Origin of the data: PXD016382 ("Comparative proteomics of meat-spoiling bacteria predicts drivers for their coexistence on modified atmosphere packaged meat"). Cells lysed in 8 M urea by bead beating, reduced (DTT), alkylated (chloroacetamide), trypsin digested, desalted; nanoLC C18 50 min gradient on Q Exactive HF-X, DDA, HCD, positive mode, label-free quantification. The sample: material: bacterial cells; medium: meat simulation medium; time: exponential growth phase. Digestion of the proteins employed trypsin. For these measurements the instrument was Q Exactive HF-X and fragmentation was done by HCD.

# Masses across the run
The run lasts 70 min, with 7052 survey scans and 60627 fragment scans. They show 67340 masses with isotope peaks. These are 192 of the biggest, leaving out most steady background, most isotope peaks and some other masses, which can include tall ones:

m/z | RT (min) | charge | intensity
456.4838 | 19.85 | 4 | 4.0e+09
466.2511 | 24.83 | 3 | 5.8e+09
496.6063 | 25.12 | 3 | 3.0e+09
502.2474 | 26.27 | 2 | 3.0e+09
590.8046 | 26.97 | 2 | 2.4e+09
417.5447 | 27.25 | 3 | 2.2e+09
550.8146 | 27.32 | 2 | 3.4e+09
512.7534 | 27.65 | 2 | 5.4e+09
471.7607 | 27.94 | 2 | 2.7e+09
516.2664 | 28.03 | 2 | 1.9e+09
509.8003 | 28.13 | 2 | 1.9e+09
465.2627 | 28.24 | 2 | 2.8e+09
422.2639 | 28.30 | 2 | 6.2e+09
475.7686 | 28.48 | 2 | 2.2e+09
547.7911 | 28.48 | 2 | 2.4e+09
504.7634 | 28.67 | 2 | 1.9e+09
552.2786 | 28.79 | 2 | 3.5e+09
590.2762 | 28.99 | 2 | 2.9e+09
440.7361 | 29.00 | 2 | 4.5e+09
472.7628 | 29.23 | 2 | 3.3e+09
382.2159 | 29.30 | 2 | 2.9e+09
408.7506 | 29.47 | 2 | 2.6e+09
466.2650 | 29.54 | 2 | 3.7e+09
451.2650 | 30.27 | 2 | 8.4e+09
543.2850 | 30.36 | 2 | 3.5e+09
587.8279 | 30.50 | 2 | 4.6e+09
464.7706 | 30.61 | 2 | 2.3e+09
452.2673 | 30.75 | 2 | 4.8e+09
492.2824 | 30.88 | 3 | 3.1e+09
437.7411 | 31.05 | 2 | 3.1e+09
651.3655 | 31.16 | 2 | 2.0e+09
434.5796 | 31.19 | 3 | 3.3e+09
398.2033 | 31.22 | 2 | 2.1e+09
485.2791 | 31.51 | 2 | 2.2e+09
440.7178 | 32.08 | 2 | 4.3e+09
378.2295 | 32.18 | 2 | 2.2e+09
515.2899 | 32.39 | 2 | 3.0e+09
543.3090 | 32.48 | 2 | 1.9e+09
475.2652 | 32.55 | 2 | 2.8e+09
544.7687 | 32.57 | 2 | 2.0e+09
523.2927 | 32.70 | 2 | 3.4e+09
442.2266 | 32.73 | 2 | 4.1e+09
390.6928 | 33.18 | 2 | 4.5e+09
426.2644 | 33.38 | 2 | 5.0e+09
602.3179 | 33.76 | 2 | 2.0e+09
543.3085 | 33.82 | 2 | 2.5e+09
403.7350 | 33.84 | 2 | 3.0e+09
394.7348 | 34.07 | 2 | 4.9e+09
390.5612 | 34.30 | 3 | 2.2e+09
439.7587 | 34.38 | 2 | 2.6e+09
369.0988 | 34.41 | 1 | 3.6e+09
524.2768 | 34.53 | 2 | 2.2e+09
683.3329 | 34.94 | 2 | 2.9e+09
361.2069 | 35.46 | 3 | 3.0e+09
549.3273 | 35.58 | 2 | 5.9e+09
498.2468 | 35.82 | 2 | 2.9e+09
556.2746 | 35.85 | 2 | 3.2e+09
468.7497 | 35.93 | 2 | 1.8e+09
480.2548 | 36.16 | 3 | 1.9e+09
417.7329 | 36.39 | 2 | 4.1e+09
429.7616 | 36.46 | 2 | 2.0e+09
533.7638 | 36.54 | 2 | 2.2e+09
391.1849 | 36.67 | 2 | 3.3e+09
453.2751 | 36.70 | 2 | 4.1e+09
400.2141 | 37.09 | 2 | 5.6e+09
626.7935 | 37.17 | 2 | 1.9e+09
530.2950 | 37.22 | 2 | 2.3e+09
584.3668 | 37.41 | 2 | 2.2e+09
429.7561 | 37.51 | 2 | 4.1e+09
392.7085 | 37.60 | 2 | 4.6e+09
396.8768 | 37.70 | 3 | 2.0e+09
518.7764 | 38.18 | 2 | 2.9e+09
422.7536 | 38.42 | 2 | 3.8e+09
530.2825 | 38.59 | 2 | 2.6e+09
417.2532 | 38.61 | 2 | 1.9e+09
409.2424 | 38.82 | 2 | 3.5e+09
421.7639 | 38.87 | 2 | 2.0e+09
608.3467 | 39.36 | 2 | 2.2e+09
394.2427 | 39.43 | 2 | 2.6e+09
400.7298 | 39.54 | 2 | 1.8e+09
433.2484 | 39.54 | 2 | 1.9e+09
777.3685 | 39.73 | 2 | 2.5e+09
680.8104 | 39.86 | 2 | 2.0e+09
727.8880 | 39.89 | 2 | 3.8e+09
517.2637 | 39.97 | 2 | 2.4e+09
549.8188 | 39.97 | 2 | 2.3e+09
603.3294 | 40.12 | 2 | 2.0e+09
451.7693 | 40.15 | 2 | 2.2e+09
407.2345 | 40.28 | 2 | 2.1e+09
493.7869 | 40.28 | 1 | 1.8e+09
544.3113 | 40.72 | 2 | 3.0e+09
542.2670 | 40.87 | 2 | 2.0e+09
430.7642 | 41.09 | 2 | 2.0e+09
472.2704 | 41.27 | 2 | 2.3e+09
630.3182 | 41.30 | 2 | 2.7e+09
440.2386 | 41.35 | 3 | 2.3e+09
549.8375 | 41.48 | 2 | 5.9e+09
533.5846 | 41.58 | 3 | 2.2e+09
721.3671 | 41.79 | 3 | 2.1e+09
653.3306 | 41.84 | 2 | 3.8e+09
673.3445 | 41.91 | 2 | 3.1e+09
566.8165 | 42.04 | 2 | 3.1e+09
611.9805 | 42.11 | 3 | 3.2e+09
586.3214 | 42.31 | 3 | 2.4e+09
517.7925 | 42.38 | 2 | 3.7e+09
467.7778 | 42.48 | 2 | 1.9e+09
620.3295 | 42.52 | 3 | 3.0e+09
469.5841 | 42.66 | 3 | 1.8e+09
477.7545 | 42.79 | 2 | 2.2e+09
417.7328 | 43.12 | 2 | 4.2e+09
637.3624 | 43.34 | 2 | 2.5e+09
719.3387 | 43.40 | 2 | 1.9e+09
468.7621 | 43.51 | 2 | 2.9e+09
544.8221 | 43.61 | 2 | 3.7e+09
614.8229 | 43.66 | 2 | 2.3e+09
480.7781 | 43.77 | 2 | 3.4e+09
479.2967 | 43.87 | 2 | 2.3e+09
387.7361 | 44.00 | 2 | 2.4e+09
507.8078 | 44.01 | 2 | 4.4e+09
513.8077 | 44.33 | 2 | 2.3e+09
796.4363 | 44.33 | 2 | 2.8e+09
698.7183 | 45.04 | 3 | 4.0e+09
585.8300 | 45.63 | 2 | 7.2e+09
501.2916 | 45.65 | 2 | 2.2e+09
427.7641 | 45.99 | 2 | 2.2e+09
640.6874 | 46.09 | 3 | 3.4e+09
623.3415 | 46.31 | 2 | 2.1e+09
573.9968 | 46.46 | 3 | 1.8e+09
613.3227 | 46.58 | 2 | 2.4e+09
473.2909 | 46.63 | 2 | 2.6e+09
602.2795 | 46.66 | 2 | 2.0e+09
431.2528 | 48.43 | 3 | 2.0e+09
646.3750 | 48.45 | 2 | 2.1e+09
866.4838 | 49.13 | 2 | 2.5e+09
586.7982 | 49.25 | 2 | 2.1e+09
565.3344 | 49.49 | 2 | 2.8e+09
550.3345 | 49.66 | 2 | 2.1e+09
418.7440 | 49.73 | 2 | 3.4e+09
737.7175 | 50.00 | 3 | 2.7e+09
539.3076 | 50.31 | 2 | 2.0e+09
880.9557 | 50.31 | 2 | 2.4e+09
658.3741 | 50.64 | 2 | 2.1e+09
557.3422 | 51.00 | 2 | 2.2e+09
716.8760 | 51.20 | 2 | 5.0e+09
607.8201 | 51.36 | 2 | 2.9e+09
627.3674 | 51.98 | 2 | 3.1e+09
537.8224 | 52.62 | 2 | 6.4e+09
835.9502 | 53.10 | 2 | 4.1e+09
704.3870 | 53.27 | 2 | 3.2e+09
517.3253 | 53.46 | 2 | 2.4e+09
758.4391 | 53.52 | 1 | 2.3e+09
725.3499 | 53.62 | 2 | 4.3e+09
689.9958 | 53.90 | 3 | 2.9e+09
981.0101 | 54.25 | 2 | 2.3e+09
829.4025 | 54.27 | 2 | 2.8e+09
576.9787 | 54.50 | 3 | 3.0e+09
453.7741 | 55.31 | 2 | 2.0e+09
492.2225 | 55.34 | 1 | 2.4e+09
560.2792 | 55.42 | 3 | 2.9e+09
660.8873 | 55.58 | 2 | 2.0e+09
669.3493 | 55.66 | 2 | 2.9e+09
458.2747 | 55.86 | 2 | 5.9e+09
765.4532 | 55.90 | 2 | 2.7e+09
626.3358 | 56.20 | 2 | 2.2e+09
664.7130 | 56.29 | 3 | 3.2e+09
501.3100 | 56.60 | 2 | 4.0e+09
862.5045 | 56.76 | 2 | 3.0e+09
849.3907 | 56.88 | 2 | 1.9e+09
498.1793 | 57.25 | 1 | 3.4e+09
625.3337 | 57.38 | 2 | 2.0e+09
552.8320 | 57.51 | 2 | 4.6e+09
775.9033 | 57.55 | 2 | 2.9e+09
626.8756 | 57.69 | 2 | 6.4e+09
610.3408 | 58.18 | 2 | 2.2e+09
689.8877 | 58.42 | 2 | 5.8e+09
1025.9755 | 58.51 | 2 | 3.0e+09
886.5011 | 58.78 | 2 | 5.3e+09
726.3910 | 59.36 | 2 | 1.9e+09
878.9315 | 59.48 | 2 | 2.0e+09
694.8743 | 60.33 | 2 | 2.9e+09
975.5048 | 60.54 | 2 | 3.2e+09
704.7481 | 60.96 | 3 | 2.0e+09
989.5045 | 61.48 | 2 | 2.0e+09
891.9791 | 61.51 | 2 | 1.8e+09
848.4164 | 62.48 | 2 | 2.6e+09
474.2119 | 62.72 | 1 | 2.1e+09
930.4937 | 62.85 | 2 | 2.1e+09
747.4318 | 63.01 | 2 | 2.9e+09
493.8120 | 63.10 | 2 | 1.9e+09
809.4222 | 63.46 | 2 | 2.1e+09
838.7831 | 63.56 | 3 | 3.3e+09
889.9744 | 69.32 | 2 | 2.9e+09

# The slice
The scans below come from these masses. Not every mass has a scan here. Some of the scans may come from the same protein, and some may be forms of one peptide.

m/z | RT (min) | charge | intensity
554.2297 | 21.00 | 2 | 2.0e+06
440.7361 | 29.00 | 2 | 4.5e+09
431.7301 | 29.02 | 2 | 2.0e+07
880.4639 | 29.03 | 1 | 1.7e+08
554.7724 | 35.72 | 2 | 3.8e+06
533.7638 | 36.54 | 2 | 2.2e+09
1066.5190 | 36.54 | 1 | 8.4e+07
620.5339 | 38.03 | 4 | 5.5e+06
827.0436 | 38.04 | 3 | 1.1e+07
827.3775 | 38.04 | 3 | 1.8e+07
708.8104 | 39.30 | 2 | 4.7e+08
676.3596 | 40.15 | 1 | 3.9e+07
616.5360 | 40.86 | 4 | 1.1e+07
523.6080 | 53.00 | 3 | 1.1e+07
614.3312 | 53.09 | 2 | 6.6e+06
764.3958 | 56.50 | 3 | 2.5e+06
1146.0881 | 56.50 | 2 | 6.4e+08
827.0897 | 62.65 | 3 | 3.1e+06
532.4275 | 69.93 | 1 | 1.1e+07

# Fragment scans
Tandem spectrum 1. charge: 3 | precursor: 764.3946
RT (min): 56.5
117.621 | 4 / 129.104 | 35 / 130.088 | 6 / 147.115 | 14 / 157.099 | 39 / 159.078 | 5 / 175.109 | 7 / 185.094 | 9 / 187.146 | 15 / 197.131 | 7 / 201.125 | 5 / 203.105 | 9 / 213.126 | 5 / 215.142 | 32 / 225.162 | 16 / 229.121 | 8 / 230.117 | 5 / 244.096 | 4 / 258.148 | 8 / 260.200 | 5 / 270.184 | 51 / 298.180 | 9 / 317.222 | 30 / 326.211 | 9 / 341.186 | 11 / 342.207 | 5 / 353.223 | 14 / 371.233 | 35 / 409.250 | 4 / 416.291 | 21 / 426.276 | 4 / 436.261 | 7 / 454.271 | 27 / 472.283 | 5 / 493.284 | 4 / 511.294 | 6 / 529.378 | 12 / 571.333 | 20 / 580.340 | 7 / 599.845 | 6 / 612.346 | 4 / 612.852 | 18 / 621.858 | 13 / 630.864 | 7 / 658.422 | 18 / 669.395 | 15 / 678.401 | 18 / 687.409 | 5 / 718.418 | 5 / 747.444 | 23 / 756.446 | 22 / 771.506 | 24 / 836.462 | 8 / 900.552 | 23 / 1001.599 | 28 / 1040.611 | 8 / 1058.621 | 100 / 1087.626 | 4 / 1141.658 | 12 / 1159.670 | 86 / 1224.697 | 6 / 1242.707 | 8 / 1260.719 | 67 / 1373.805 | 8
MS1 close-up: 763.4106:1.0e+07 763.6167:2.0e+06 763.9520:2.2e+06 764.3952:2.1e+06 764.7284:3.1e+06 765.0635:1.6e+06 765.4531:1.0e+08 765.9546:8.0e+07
Best candidate: EAAEILSAN[+0.9840]GAIDQAAADTFIAK, 35%
Protein: Phosphoketolase family protein (KII88_08430, A0AB35G1H8), if the peptide is right
Peak labels: y1-H2O = 129.10 | y1-NH3 = 130.09 | y1 = 147.12 | y2-NH3 = 201.13 | y8 = 836.46

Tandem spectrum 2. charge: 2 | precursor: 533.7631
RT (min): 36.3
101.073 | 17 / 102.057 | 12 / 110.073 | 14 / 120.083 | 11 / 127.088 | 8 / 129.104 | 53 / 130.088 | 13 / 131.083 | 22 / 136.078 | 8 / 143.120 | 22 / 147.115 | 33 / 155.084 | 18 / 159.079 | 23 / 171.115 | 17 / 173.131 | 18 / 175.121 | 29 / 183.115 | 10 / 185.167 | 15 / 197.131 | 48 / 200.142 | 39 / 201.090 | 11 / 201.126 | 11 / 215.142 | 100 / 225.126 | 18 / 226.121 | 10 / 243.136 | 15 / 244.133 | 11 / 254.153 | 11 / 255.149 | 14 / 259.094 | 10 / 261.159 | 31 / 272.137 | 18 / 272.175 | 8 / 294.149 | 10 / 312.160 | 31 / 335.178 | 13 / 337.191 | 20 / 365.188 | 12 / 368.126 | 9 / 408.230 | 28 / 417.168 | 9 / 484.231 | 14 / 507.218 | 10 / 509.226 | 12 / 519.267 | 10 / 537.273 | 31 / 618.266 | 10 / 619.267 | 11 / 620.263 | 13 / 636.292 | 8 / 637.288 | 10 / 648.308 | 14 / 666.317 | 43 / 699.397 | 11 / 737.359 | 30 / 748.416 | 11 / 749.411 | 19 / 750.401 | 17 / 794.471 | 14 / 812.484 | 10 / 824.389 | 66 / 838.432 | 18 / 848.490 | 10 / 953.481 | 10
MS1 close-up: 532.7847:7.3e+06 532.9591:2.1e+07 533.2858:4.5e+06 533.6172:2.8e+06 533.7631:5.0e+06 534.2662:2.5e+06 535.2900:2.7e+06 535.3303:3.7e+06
Best candidate: ELSAEEFNK, 99%
Protein: Phosphoketolase family protein (KII88_08430, A0AB35G1H8)
Peak labels: a1 = 102.06 | imm. F = 120.08 | y1-H2O = 129.10 | y1-NH3 = 130.09 | y1 = 147.12 | a2 = 215.14 | b2-H2O = 225.13 | b2 = 243.14 | y2-NH3 = 244.13 | y2 = 261.16 | b3-H2O = 312.16 | y3 = 408.23 | internal SAEE = 417.17 | y4-H2O = 519.27 | y4 = 537.27 | y5-H2O = 648.31 | y5 = 666.32 | y6 = 737.36 | y7 = 824.39

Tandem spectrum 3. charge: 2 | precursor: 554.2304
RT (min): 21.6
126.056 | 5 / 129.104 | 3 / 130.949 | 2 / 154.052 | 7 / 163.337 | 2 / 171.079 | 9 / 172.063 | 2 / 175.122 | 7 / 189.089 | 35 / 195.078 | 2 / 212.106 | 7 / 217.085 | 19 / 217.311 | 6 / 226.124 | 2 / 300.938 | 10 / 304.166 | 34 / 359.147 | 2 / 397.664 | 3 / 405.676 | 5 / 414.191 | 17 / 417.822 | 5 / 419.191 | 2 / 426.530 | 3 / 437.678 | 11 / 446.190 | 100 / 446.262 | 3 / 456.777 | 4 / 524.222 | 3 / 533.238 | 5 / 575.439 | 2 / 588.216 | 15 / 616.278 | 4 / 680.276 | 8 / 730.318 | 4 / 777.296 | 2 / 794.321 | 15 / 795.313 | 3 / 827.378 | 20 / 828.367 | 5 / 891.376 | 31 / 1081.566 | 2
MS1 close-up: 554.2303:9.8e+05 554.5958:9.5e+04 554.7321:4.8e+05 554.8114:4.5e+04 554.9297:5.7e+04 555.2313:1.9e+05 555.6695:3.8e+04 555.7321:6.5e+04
Best candidate: SEPNM[+15.9949]NDER, 99%
Protein: Phosphoketolase family protein (KII88_08430, A0AB35G1H8)
Peak labels: y1 = 175.12 | a2 = 189.09 | internal PN = 212.11 | b2 = 217.09 | y2 = 304.17 | y6²⁺ = 397.66 | y7-CH4SO²⁺ = 414.19 | y3 = 419.19 | y7-NH3²⁺ = 437.68 | y7²⁺ = 446.19 | y4 = 533.24 | internal PNM[+15.9949]ND = 588.22 | y5-CH4SO = 616.28 | y5 = 680.28 | y6-CH4SO = 730.32 | y6-NH3 = 777.30 | y6 = 794.32 | y7-CH4SO = 827.38 | y7 = 891.38

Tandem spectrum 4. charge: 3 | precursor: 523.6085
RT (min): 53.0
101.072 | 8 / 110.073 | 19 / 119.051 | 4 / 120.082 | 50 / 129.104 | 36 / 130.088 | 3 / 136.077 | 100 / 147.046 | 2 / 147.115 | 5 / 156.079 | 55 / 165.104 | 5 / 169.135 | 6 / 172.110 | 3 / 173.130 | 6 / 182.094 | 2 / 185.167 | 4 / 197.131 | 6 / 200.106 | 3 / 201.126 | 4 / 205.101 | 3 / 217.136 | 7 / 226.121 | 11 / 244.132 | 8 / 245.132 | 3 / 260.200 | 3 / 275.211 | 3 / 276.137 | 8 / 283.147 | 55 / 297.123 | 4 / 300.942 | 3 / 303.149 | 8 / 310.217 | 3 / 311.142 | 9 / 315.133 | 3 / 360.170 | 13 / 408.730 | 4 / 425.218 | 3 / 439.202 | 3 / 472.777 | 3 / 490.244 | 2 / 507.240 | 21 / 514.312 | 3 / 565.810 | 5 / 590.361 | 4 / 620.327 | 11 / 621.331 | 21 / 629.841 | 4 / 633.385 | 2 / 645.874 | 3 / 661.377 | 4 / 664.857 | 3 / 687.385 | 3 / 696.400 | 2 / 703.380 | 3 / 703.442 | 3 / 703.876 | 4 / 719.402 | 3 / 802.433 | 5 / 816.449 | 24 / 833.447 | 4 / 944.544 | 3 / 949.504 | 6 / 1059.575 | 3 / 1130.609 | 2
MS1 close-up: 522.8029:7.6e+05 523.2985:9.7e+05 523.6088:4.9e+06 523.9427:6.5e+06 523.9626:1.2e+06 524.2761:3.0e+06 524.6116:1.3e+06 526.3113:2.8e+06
Best candidate: YFQADKPVIFGFH, 99%
Protein: Phosphoketolase family protein (KII88_08430, A0AB35G1H8)
Peak labels: imm. Q = 101.07 | imm. H = 110.07 | imm. F = 120.08 | imm. Y = 136.08 | y1 = 156.08 | internal PV-CO = 169.14 | internal QA-CO = 172.11 | internal PV = 197.13 | internal QA = 200.11 | internal FG = 205.10 | internal DK = 244.13 | internal FQ = 276.14 | a2 = 283.15 | y2 = 303.15 | internal PVI = 310.22 | b2 = 311.14 | internal QAD = 315.13 | y3 = 360.17 | y7²⁺ = 408.73 | b3 = 439.20 | y8²⁺ = 472.78 | y4 = 507.24 | internal PVIFG = 514.31 | y10²⁺ = 565.81 | y5 = 620.33 | y11-NH3²⁺ = 621.33 | y11²⁺ = 629.84 | internal PVIFGF = 661.38 | y12²⁺ = 703.38 | y12²⁺ 13C = 703.88 | y6 = 719.40 | y7 = 816.45 | y8 = 944.54 | y9 = 1059.58 | y10 = 1130.61

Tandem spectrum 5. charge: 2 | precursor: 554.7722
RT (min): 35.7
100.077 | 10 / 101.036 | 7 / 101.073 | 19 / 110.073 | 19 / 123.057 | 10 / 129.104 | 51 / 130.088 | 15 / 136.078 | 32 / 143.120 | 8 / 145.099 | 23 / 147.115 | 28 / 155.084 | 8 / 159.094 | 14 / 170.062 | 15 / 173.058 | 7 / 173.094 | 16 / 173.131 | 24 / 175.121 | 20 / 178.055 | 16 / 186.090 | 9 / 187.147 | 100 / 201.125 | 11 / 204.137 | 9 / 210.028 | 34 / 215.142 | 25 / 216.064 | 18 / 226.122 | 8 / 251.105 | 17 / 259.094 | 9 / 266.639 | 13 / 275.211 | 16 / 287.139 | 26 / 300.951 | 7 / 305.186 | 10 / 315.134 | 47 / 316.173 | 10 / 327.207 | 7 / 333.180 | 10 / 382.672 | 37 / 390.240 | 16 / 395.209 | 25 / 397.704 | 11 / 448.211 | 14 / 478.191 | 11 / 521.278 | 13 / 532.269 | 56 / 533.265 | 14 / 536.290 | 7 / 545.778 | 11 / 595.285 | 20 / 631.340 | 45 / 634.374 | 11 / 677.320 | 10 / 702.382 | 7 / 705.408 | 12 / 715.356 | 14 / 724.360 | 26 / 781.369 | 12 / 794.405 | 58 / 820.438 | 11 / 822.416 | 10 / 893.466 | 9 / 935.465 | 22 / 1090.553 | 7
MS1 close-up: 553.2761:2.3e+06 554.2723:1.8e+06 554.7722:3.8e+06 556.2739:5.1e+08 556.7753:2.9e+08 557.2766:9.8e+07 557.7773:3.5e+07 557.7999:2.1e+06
Best candidate: [+43.0058]-GDVYVHGYR, 85%
Protein: Phosphoketolase family protein (KII88_08430, A0AB35G1H8)
Peak labels: b1 = 101.04 | imm. H = 110.07 | imm. Y = 136.08 | y1 = 175.12 | b2 = 216.06 | y4²⁺ = 266.64 | a3 = 287.14 | b3 = 315.13 | y5²⁺ = 316.17 | y3 = 395.21 | y6²⁺ = 397.70 | y4 = 532.27 | y5 = 631.34 | y6 = 794.41 | y7 = 893.47

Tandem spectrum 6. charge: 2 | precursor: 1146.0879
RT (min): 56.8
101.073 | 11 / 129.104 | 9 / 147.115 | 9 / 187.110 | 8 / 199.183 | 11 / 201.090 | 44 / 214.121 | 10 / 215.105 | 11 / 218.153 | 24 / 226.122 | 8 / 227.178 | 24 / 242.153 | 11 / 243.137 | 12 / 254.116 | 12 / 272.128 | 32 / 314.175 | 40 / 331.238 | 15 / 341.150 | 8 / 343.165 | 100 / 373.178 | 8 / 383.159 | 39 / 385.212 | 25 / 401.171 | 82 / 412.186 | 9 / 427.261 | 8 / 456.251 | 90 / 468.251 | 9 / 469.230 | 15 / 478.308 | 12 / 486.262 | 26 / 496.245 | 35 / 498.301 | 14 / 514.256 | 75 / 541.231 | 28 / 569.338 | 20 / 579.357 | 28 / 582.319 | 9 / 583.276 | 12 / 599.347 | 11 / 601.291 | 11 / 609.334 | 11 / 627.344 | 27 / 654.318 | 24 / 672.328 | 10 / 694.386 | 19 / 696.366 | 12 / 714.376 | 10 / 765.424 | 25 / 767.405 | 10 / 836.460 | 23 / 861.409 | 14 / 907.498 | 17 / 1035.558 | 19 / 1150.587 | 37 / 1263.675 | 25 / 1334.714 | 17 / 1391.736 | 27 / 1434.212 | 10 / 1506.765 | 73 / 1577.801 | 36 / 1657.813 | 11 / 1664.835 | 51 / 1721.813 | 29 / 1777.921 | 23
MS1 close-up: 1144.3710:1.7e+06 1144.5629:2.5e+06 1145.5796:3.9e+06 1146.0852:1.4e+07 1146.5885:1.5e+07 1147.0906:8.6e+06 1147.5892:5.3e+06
Best candidate: EAAEILSAN[+0.9840]GAIDQAAADTFIAK, 99%
Protein: Phosphoketolase family protein (KII88_08430, A0AB35G1H8)
Peak labels: imm. Q = 101.07 | y1-H2O = 129.10 | y1 = 147.12 | internal IL-CO = 199.18 | b2 = 201.09 | internal AAA = 214.12 | y2 = 218.15 | internal IL = 227.18 | internal GAI = 242.15 | internal EI = 243.14 | b3-H2O = 254.12 | b3 = 272.13 | internal AEI = 314.18 | y3 = 331.24 | a4 = 373.18 | b4-H2O = 383.16 | internal AAEI = 385.21 | b4 = 401.17 | internal AEIL = 427.26 | y4 = 478.31 | a5 = 486.26 | b5-H2O = 496.25 | b5 = 514.26 | y5 = 579.36 | a6 = 599.35 | b6-H2O = 609.33 | b6 = 627.34 | y6 = 694.39 | y14²⁺ = 696.37 | b7 = 714.38 | y7 = 765.42 | b8-H2O = 767.41 | y8 = 836.46 | y9 = 907.50 | y10 = 1035.56 | y11 = 1150.59 | y12 = 1263.68 | y13 = 1334.71 | y14 = 1391.74 | y15 = 1506.77 | y16 = 1577.80 | y17 = 1664.84 | y18 = 1777.92

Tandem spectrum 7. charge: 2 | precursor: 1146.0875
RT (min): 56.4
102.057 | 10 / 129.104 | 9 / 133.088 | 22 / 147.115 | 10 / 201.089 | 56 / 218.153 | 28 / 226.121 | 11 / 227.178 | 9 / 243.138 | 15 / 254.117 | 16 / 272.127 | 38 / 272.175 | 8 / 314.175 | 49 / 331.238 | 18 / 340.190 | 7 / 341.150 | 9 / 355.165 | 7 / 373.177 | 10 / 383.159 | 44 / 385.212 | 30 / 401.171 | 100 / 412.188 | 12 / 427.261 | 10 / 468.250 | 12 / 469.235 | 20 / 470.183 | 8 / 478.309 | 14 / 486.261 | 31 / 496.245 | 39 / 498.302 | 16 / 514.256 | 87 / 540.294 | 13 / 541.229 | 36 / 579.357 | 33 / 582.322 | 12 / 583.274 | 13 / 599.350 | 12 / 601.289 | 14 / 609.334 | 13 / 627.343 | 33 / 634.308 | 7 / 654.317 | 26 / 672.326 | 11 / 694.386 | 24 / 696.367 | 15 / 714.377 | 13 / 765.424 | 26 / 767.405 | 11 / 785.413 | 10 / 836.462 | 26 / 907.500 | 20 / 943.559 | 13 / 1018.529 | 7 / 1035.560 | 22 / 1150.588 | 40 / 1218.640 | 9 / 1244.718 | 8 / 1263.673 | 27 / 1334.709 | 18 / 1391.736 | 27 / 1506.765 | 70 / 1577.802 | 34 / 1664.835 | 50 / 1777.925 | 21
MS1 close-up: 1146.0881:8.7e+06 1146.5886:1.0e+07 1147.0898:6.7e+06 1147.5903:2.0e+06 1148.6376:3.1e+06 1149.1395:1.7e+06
Same precursor as scan 6 and at about the same time. The peaks in common include that scan's y12, y13, y14, y14²⁺, y15, y16, y17 and y18.
Best candidate: EAAEILSAN[+0.9840]GAIDQAAADTFIAK, 98%
Protein: Phosphoketolase family protein (KII88_08430, A0AB35G1H8)
Peak labels: a1 = 102.06 | y1-H2O = 129.10 | y1 = 147.12 | b2 = 201.09 | y2 = 218.15 | internal IL = 227.18 | internal EI = 243.14 | b3-H2O = 254.12 | b3 = 272.13 | internal AEI = 314.18 | y3 = 331.24 | a4 = 373.18 | b4-H2O = 383.16 | internal AAEI = 385.21 | b4 = 401.17 | internal AEIL = 427.26 | y4 = 478.31 | a5 = 486.26 | b5-H2O = 496.25 | b5 = 514.26 | y5 = 579.36 | a6 = 599.35 | b6-H2O = 609.33 | b6 = 627.34 | y6 = 694.39 | y14²⁺ = 696.37 | b7 = 714.38 | y7 = 765.42 | b8-H2O = 767.41 | b8 = 785.41 | y8 = 836.46 | y9 = 907.50 | y10-NH3 = 1018.53 | y10 = 1035.56 | y11 = 1150.59 | y12 = 1263.67 | y13 = 1334.71 | y14 = 1391.74 | y15 = 1506.77 | y16 = 1577.80 | y17 = 1664.84 | y18 = 1777.93

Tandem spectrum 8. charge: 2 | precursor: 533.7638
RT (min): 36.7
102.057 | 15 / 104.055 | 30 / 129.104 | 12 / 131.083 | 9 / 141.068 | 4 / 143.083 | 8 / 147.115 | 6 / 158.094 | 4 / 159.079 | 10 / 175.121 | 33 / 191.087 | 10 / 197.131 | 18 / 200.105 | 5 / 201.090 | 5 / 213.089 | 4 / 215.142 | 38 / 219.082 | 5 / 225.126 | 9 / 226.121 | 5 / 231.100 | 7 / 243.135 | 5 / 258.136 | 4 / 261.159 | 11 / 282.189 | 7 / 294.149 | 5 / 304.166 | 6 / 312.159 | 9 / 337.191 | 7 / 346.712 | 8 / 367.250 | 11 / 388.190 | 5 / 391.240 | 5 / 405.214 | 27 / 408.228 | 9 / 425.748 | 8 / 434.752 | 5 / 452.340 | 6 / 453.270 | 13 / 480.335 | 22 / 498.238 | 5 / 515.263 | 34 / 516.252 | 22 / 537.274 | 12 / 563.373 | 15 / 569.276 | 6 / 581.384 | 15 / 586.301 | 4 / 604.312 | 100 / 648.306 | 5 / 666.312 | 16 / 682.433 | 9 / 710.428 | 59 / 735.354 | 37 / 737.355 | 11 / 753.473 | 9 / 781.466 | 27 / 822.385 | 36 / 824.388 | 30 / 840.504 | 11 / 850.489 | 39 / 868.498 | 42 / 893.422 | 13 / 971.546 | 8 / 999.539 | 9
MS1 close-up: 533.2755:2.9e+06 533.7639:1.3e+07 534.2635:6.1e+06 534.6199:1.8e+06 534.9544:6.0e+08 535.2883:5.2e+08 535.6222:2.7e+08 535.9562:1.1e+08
Same precursor as scan 2 and at about the same time. The peaks in common include that scan's b2, y1, y2, y3, y4, y5, y6 and y7.
Best candidate: ELSAEEFNK, 99%
Protein: Phosphoketolase family protein (KII88_08430, A0AB35G1H8)
Peak labels: a1 = 102.06 | y1-H2O = 129.10 | y1 = 147.12 | a2 = 215.14 | b2-H2O = 225.13 | b2 = 243.14 | y2 = 261.16 | b3-H2O = 312.16 | y3 = 408.23 | y4 = 537.27 | y5-H2O = 648.31 | y5 = 666.31 | y6 = 737.36 | y7 = 824.39

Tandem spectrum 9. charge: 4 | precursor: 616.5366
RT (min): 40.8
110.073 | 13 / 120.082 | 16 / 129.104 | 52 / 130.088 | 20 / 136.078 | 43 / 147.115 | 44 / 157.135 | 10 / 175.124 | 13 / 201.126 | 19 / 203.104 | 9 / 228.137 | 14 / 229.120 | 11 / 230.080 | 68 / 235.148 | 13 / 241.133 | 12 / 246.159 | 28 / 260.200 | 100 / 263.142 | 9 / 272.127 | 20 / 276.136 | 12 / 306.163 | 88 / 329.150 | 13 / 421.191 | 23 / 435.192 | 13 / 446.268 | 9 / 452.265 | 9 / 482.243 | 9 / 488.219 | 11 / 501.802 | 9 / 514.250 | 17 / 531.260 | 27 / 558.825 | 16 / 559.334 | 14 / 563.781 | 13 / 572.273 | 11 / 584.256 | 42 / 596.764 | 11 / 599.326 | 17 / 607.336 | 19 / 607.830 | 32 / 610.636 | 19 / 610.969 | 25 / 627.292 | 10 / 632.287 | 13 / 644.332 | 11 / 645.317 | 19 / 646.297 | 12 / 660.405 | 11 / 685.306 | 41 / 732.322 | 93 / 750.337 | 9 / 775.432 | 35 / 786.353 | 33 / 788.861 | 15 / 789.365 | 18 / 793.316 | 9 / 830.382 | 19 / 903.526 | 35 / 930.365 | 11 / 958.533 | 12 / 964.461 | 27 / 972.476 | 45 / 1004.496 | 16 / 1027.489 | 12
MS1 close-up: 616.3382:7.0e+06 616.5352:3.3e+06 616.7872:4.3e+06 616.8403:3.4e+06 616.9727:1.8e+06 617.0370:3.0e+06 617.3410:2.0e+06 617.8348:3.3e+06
Best candidate: GDVYVHGYREDGDITTTYDMR, 99%
Protein: Phosphoketolase family protein (KII88_08430, A0AB35G1H8)
Peak labels: imm. H = 110.07 | imm. Y = 136.08 | b3 = 272.13 | y2 = 306.16 | y3 = 421.19 | b4 = 435.19 | y4 = 584.26 | b17³⁺ = 627.29 | b11²⁺ = 646.30 | y5 = 685.31 | b13²⁺ = 732.32 | y6 = 786.35 | b14²⁺ = 788.86 | b14²⁺ 13C = 789.37 | b15-H2O²⁺ = 830.38
Likely interfering peptide: DNVKDTIADLK (2+), giving y1 = 147.12 | b2 = 230.08 | y2 = 260.20 | b3 = 329.15 | y4 = 446.27 | b5 = 572.27 | y6 = 660.41 | y7 = 775.43 | y8 = 903.53 | b9 = 972.48

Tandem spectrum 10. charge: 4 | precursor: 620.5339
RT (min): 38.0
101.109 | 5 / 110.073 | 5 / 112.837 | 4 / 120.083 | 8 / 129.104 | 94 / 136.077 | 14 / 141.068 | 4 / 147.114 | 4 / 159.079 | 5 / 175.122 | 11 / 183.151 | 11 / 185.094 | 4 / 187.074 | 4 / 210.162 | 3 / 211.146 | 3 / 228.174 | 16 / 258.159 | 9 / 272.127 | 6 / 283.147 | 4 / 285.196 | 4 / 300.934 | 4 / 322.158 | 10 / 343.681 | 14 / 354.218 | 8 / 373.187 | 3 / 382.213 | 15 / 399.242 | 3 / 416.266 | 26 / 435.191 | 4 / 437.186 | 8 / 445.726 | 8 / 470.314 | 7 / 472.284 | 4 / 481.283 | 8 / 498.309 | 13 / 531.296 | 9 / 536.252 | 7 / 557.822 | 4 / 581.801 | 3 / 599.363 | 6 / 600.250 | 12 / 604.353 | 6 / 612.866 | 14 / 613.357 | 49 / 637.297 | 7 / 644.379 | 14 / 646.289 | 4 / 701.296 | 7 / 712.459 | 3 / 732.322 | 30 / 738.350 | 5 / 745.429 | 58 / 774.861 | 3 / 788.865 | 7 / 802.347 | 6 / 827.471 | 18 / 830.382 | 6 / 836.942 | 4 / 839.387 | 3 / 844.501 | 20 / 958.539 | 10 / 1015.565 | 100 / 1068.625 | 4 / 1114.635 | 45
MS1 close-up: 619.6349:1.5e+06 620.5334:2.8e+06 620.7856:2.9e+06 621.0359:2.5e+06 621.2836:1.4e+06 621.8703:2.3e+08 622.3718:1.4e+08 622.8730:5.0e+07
Against scan 9, the neutral mass is about 15.99 Da heavier. Recurring here: that scan's b3, b4, b11²⁺, b13²⁺ and b14²⁺. Moved by the same mass: scan 9's y2 to 322.16, y3 to 437.19, y4 to 600.25, y5 to 701.30, y6 to 802.35.
Best candidate: GDVYVHGYREDGDITTTYDM[+15.9949]R, 99%
Protein: Phosphoketolase family protein (KII88_08430, A0AB35G1H8)
Peak labels: imm. H = 110.07 | imm. Y = 136.08 | y1 = 175.12 | y2-CH4SO = 258.16 | b3 = 272.13 | y2 = 322.16 | y3-CH4SO = 373.19 | b4 = 435.19 | y3 = 437.19 | y4-CH4SO = 536.25 | y4 = 600.25 | b11-H2O²⁺ = 637.30 | b11²⁺ = 646.29 | y5 = 701.30 | b13²⁺ = 732.32 | y6-CH4SO = 738.35 | b14²⁺ = 788.87 | y6 = 802.35 | b15-H2O²⁺ = 830.38 | b15²⁺ = 839.39

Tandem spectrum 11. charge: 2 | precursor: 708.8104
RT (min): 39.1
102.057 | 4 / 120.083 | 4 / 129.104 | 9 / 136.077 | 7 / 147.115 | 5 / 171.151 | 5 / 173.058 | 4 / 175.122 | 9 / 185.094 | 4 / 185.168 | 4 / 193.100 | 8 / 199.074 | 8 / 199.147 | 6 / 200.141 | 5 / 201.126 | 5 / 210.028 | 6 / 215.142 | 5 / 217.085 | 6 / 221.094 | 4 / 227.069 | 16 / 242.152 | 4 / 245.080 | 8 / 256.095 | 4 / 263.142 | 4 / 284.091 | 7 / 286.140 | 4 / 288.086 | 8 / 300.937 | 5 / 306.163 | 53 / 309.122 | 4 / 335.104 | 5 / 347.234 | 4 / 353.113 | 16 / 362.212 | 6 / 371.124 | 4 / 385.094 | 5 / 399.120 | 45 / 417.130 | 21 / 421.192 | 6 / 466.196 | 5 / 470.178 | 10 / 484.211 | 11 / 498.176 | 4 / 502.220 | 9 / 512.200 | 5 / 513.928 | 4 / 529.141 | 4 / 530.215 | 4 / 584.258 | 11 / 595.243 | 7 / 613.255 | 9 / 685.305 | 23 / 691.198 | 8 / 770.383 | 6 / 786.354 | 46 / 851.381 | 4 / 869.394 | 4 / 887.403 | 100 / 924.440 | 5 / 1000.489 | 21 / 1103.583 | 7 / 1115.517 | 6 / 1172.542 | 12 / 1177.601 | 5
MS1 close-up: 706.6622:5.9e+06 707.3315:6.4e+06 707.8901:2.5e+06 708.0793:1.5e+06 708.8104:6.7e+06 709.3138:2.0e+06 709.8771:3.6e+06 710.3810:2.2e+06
Against scan 9, the neutral mass is about 1046.51 Da lighter. The peaks in common include that scan's y2, y3, y4, y5 and y6.
Best candidate: EDGDITTTYDMR, 99%
Protein: Phosphoketolase family protein (KII88_08430, A0AB35G1H8)
Peak labels: a1 = 102.06 | imm. Y = 136.08 | internal DG = 173.06 | y1 = 175.12 | internal IT = 215.14 | a2 = 217.09 | b2-H2O = 227.07 | b2 = 245.08 | b3-H2O = 284.09 | internal DGD = 288.09 | y2 = 306.16 | b4-H2O = 399.12 | b4 = 417.13 | y3 = 421.19 | a5 = 502.22 | b5-H2O = 512.20 | b5 = 530.22 | y4 = 584.26 | b6-H2O = 613.26 | y5 = 685.31 | y6 = 786.35 | y7-H2O = 869.39 | y7 = 887.40 | y8 = 1000.49 | y9 = 1115.52 | y10 = 1172.54

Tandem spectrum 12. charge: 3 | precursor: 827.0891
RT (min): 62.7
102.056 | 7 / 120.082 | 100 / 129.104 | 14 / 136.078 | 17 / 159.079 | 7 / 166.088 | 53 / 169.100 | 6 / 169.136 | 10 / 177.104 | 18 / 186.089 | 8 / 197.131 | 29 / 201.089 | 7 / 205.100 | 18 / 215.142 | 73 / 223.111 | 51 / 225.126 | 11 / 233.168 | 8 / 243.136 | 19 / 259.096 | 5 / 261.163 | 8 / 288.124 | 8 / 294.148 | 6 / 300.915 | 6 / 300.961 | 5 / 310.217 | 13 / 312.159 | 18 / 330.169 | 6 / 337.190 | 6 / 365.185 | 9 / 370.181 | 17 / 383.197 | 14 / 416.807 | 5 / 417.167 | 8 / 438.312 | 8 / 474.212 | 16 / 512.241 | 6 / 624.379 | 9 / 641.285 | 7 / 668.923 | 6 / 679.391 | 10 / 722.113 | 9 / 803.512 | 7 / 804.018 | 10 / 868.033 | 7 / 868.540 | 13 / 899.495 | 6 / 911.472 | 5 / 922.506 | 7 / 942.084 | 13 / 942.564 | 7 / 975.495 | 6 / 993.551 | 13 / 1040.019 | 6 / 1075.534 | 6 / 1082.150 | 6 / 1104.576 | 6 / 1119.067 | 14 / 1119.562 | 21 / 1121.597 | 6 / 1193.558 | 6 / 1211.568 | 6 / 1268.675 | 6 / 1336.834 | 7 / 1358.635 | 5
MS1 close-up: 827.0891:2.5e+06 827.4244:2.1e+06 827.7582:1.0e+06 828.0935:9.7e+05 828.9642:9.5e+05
Best candidate: ELSAEEFNKYFQADKPVIFGF, 99%
Protein: Phosphoketolase family protein (KII88_08430, A0AB35G1H8)
Peak labels: a1 = 102.06 | imm. F = 120.08 | imm. Y = 136.08 | internal SA = 159.08 | y1 = 166.09 | internal PV-CO = 169.14 | internal PV = 197.13 | internal AE = 201.09 | y2-H2O = 205.10 | a2 = 215.14 | y2 = 223.11 | b2-H2O = 225.13 | internal IF-CO = 233.17 | b2 = 243.14 | internal EE = 259.10 | internal IF = 261.16 | internal SAE = 288.12 | internal PVI = 310.22 | b3-H2O = 312.16 | b3 = 330.17 | y3 = 370.18 | b4-H2O = 383.20 | internal SAEE = 417.17 | internal KPVI = 438.31 | b5-H2O = 512.24 | b6-H2O = 641.29 | y6 = 679.39 | y8 = 922.51 | y16²⁺ = 975.50 | y9 = 993.55 | y17²⁺ = 1040.02 | y18²⁺ = 1075.53 | y10-NH3 = 1104.58 | y19²⁺ = 1119.07 | y19²⁺ 13C = 1119.56 | y10 = 1121.60 | b10-H2O = 1193.56 | b10 = 1211.57 | y11 = 1268.68 | b11 = 1358.64

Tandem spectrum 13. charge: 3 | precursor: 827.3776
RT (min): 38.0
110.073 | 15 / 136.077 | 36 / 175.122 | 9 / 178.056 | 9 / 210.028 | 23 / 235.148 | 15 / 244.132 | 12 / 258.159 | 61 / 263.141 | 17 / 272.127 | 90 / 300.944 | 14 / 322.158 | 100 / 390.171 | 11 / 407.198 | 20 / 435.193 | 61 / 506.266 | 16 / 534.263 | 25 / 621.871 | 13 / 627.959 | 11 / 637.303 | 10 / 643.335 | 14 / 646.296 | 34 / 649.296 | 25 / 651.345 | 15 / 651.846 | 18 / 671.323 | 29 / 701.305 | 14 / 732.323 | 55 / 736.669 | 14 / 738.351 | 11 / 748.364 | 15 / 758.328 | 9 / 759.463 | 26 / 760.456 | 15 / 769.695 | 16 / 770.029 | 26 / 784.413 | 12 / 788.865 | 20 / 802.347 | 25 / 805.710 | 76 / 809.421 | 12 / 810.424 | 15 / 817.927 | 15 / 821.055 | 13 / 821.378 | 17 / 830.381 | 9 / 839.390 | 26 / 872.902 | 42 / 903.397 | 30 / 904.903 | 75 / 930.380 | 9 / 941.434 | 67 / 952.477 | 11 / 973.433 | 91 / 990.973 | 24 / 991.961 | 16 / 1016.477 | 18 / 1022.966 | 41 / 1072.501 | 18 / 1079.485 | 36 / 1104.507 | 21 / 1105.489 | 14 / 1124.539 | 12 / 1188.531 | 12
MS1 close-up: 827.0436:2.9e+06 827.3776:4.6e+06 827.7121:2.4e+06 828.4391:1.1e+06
Best candidate: GDVYVHGYREDGDITTTYDM[+15.9949]R via the M+1 peak, 99%
Protein: Phosphoketolase family protein (KII88_08430, A0AB35G1H8)
Peak labels: imm. H = 110.07 | imm. Y = 136.08 | y1 = 175.12 | internal VY-CO = 235.15 | a3 = 244.13 | y2-CH4SO = 258.16 | internal VY = 263.14 | b3 = 272.13 | y2 = 322.16 | a4 = 407.20 | b4 = 435.19 | a5 = 506.27 | b5 = 534.26 | y5-CH4SO = 637.30 | b11²⁺ = 646.30 | b6 = 671.32 | y5 = 701.31 | b13²⁺ = 732.32 | y18³⁺ = 736.67 | y6-CH4SO = 738.35 | y19³⁺ = 769.70 | y19³⁺ 13C = 770.03 | b14²⁺ = 788.87 | y6 = 802.35 | precursor-CH4SO³⁺ = 805.71 | b15-H2O²⁺ = 830.38 | b15²⁺ = 839.39 | y15-CH4SO²⁺ = 872.90 | y7 = 903.40 | y15²⁺ = 904.90 | y16-CH4SO²⁺ = 941.43 | y16²⁺ = 973.43 | y17-CH4SO²⁺ = 990.97 | y8 = 1016.48 | y17²⁺ = 1022.97 | y18-CH4SO²⁺ = 1072.50 | b19²⁺ = 1079.49 | y18²⁺ = 1104.51 | y10-CH4SO = 1124.54 | y10 = 1188.53

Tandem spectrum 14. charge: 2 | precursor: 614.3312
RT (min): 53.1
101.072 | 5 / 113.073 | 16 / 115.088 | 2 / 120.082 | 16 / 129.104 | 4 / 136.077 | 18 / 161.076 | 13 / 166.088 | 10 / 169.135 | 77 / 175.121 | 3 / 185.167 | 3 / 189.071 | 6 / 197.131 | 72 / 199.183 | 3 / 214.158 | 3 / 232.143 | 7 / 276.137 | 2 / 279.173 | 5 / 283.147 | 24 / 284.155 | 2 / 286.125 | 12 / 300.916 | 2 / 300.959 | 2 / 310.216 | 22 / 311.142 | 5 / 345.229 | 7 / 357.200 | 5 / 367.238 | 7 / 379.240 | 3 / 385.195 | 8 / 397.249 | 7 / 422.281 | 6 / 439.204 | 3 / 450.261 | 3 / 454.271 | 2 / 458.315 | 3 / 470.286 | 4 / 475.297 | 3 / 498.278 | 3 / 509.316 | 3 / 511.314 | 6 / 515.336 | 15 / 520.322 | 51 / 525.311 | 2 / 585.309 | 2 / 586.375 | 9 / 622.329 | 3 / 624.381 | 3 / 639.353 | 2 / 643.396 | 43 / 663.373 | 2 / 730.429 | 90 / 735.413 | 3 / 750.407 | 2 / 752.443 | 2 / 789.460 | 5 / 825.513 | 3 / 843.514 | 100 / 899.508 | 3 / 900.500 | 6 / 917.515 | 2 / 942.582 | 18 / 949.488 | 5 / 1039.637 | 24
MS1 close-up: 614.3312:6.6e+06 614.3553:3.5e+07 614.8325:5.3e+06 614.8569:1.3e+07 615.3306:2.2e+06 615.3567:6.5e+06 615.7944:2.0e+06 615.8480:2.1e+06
Against scan 4, the neutral mass is about 341.16 Da lighter. The peaks in common include scan 4's b2 and b3. Moved by the same mass: scan 4's y4 to 166.09 (y1 here), y5 to 279.17 (y2 here), y7 to 475.30 (y4 here), y10 to 789.46 (y7 here).
Best candidate: YFQADKPVIF, 65%
Protein: Phosphoketolase family protein (KII88_08430, A0AB35G1H8), if the peptide is right
Peak labels: imm. Q = 101.07 | imm. F = 120.08 | imm. Y = 136.08 | y1 = 166.09 | y2 = 279.17 | a2 = 283.15 | b2 = 311.14 | b3 = 439.20 | y8-H2O²⁺ = 450.26 | y4 = 475.30 | y7 = 789.46 | y8-H2O = 899.51 | y8-NH3 = 900.50 | y8 = 917.52 | b8 = 949.49

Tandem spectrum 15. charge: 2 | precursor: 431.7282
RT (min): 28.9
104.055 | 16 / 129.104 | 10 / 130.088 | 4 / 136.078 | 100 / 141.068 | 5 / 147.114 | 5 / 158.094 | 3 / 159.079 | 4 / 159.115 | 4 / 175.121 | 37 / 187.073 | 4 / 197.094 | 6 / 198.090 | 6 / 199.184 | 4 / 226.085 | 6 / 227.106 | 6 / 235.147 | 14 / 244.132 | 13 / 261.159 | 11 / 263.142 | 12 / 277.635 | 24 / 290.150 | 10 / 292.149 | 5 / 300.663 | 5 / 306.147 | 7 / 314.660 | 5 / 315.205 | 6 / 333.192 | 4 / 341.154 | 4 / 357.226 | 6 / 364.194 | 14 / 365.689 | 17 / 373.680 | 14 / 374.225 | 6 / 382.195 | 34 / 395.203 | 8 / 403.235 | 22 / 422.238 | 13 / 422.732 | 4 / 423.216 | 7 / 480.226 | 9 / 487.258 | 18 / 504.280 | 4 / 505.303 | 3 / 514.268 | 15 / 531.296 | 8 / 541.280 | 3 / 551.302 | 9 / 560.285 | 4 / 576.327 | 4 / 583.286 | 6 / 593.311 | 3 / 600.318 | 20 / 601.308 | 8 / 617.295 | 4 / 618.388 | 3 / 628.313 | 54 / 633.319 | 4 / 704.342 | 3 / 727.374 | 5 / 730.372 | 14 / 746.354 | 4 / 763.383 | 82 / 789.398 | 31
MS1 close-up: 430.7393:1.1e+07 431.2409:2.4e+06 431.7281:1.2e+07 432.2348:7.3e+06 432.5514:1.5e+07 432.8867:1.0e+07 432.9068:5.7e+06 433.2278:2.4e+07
Best candidate: VYS[-18.0106]QLDR, 90%
Protein: Phosphoketolase family protein (KII88_08430, A0AB35G1H8)
Peak labels: imm. Y = 136.08 | y1-NH3 = 158.09 | y1 = 175.12 | internal S[-18.0106]Q = 198.09 | a2 = 235.15 | b2 = 263.14 | y2 = 290.15 | y5-NH3²⁺ = 292.15 | y5²⁺ = 300.66 | y6-NH3²⁺ = 373.68 | y6²⁺ = 382.20 | y3 = 403.24 | precursor-NH3²⁺ = 423.22 | y4-NH3 = 514.27 | y4 = 531.30 | y5-NH3 = 583.29 | y5 = 600.32 | y6-NH3 = 746.35 | y6 = 763.38

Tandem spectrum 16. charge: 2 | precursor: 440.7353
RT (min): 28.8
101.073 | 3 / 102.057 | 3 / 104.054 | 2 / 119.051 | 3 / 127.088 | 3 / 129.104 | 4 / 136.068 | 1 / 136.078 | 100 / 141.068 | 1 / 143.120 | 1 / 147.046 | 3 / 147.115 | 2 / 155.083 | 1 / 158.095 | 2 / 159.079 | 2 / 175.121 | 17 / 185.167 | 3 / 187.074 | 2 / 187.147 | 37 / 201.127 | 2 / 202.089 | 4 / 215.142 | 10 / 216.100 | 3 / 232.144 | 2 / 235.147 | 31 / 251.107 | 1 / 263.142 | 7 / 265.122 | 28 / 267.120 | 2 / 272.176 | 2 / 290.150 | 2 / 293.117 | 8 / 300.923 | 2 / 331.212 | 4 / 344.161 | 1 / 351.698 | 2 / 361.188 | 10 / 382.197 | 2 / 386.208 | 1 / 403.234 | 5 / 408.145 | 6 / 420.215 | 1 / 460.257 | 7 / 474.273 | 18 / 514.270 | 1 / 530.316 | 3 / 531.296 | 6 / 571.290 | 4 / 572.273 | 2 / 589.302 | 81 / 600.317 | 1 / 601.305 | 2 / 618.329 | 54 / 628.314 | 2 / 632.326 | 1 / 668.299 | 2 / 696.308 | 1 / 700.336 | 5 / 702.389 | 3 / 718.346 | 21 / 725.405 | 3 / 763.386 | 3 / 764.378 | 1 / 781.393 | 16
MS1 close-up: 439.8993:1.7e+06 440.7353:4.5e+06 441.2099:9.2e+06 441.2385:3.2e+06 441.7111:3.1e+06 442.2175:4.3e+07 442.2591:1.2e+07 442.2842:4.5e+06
Against scan 15, the neutral mass is about 18.01 Da heavier. Recurring here: scan 15's b2, y1, y2, y3 and y4. Moved by the same mass: scan 15's y5 to 618.33, y6 to 781.39.
Best candidate: VYSQLDR, 99%
Protein: Phosphoketolase family protein (KII88_08430, A0AB35G1H8)
Peak labels: imm. Q = 101.07 | imm. Y = 136.08 | y1-NH3 = 158.10 | y1 = 175.12 | internal SQ = 216.10 | a2 = 235.15 | internal YS = 251.11 | b2 = 263.14 | y2 = 290.15 | y6-H2O²⁺ = 382.20 | y3-NH3 = 386.21 | y3 = 403.23 | y4-NH3 = 514.27 | y4 = 531.30 | y5-H2O = 600.32 | y5-NH3 = 601.31 | y5 = 618.33 | y6-H2O = 763.39 | y6 = 781.39
Likely interfering peptide: YEDLGER (2+), giving b2 = 293.12 | y3 = 361.19 | b3 = 408.15 | y4 = 474.27 | y5 = 589.30 | y6 = 718.35

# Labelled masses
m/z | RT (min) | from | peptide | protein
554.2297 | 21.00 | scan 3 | SEPNM[+15.9949]NDER | Phosphoketolase family protein (A0AB35G1H8)
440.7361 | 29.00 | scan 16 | VYSQLDR | Phosphoketolase family protein (A0AB35G1H8)
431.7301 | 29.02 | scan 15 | VYS[-18.0106]QLDR | Phosphoketolase family protein (A0AB35G1H8)
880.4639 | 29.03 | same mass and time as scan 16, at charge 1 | VYSQLDR | Phosphoketolase family protein (A0AB35G1H8)
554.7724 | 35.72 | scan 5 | [+43.0058]-GDVYVHGYR | Phosphoketolase family protein (A0AB35G1H8)
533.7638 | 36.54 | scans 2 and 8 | ELSAEEFNK | Phosphoketolase family protein (A0AB35G1H8)
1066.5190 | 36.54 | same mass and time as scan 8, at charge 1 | ELSAEEFNK | Phosphoketolase family protein (A0AB35G1H8)
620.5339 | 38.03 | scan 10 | GDVYVHGYREDGDITTTYDM[+15.9949]R | Phosphoketolase family protein (A0AB35G1H8)
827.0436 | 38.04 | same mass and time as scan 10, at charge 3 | GDVYVHGYREDGDITTTYDM[+15.9949]R | Phosphoketolase family protein (A0AB35G1H8)
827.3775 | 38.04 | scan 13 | GDVYVHGYREDGDITTTYDM[+15.9949]R via the M+1 peak | Phosphoketolase family protein (A0AB35G1H8)
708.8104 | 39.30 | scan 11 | EDGDITTTYDMR | Phosphoketolase family protein (A0AB35G1H8)
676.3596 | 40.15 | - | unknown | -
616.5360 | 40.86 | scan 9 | GDVYVHGYREDGDITTTYDMR | Phosphoketolase family protein (A0AB35G1H8)
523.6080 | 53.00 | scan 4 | YFQADKPVIFGFH | Phosphoketolase family protein (A0AB35G1H8)
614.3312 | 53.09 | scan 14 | YFQADKPVIF (uncertain) | Phosphoketolase family protein (A0AB35G1H8), if the peptide is right
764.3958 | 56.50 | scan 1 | EAAEILSAN[+0.9840]GAIDQAAADTFIAK (only a guess) | Phosphoketolase family protein (A0AB35G1H8), if the peptide is right
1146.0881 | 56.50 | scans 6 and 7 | EAAEILSAN[+0.9840]GAIDQAAADTFIAK | Phosphoketolase family protein (A0AB35G1H8)
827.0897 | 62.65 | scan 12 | ELSAEEFNKYFQADKPVIFGF | Phosphoketolase family protein (A0AB35G1H8)
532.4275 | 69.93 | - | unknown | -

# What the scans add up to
- Scans 2, 3, 4, 5, 6, 7, 8, 9, 10, 11, 12, 13, 15 and 16: 9 peptides of Phosphoketolase family protein (KII88_08430, A0AB35G1H8). These scans cover residues 684-714, 731-758 and 764-786 of its 817 residues. Scans 1 and 14 may belong here too.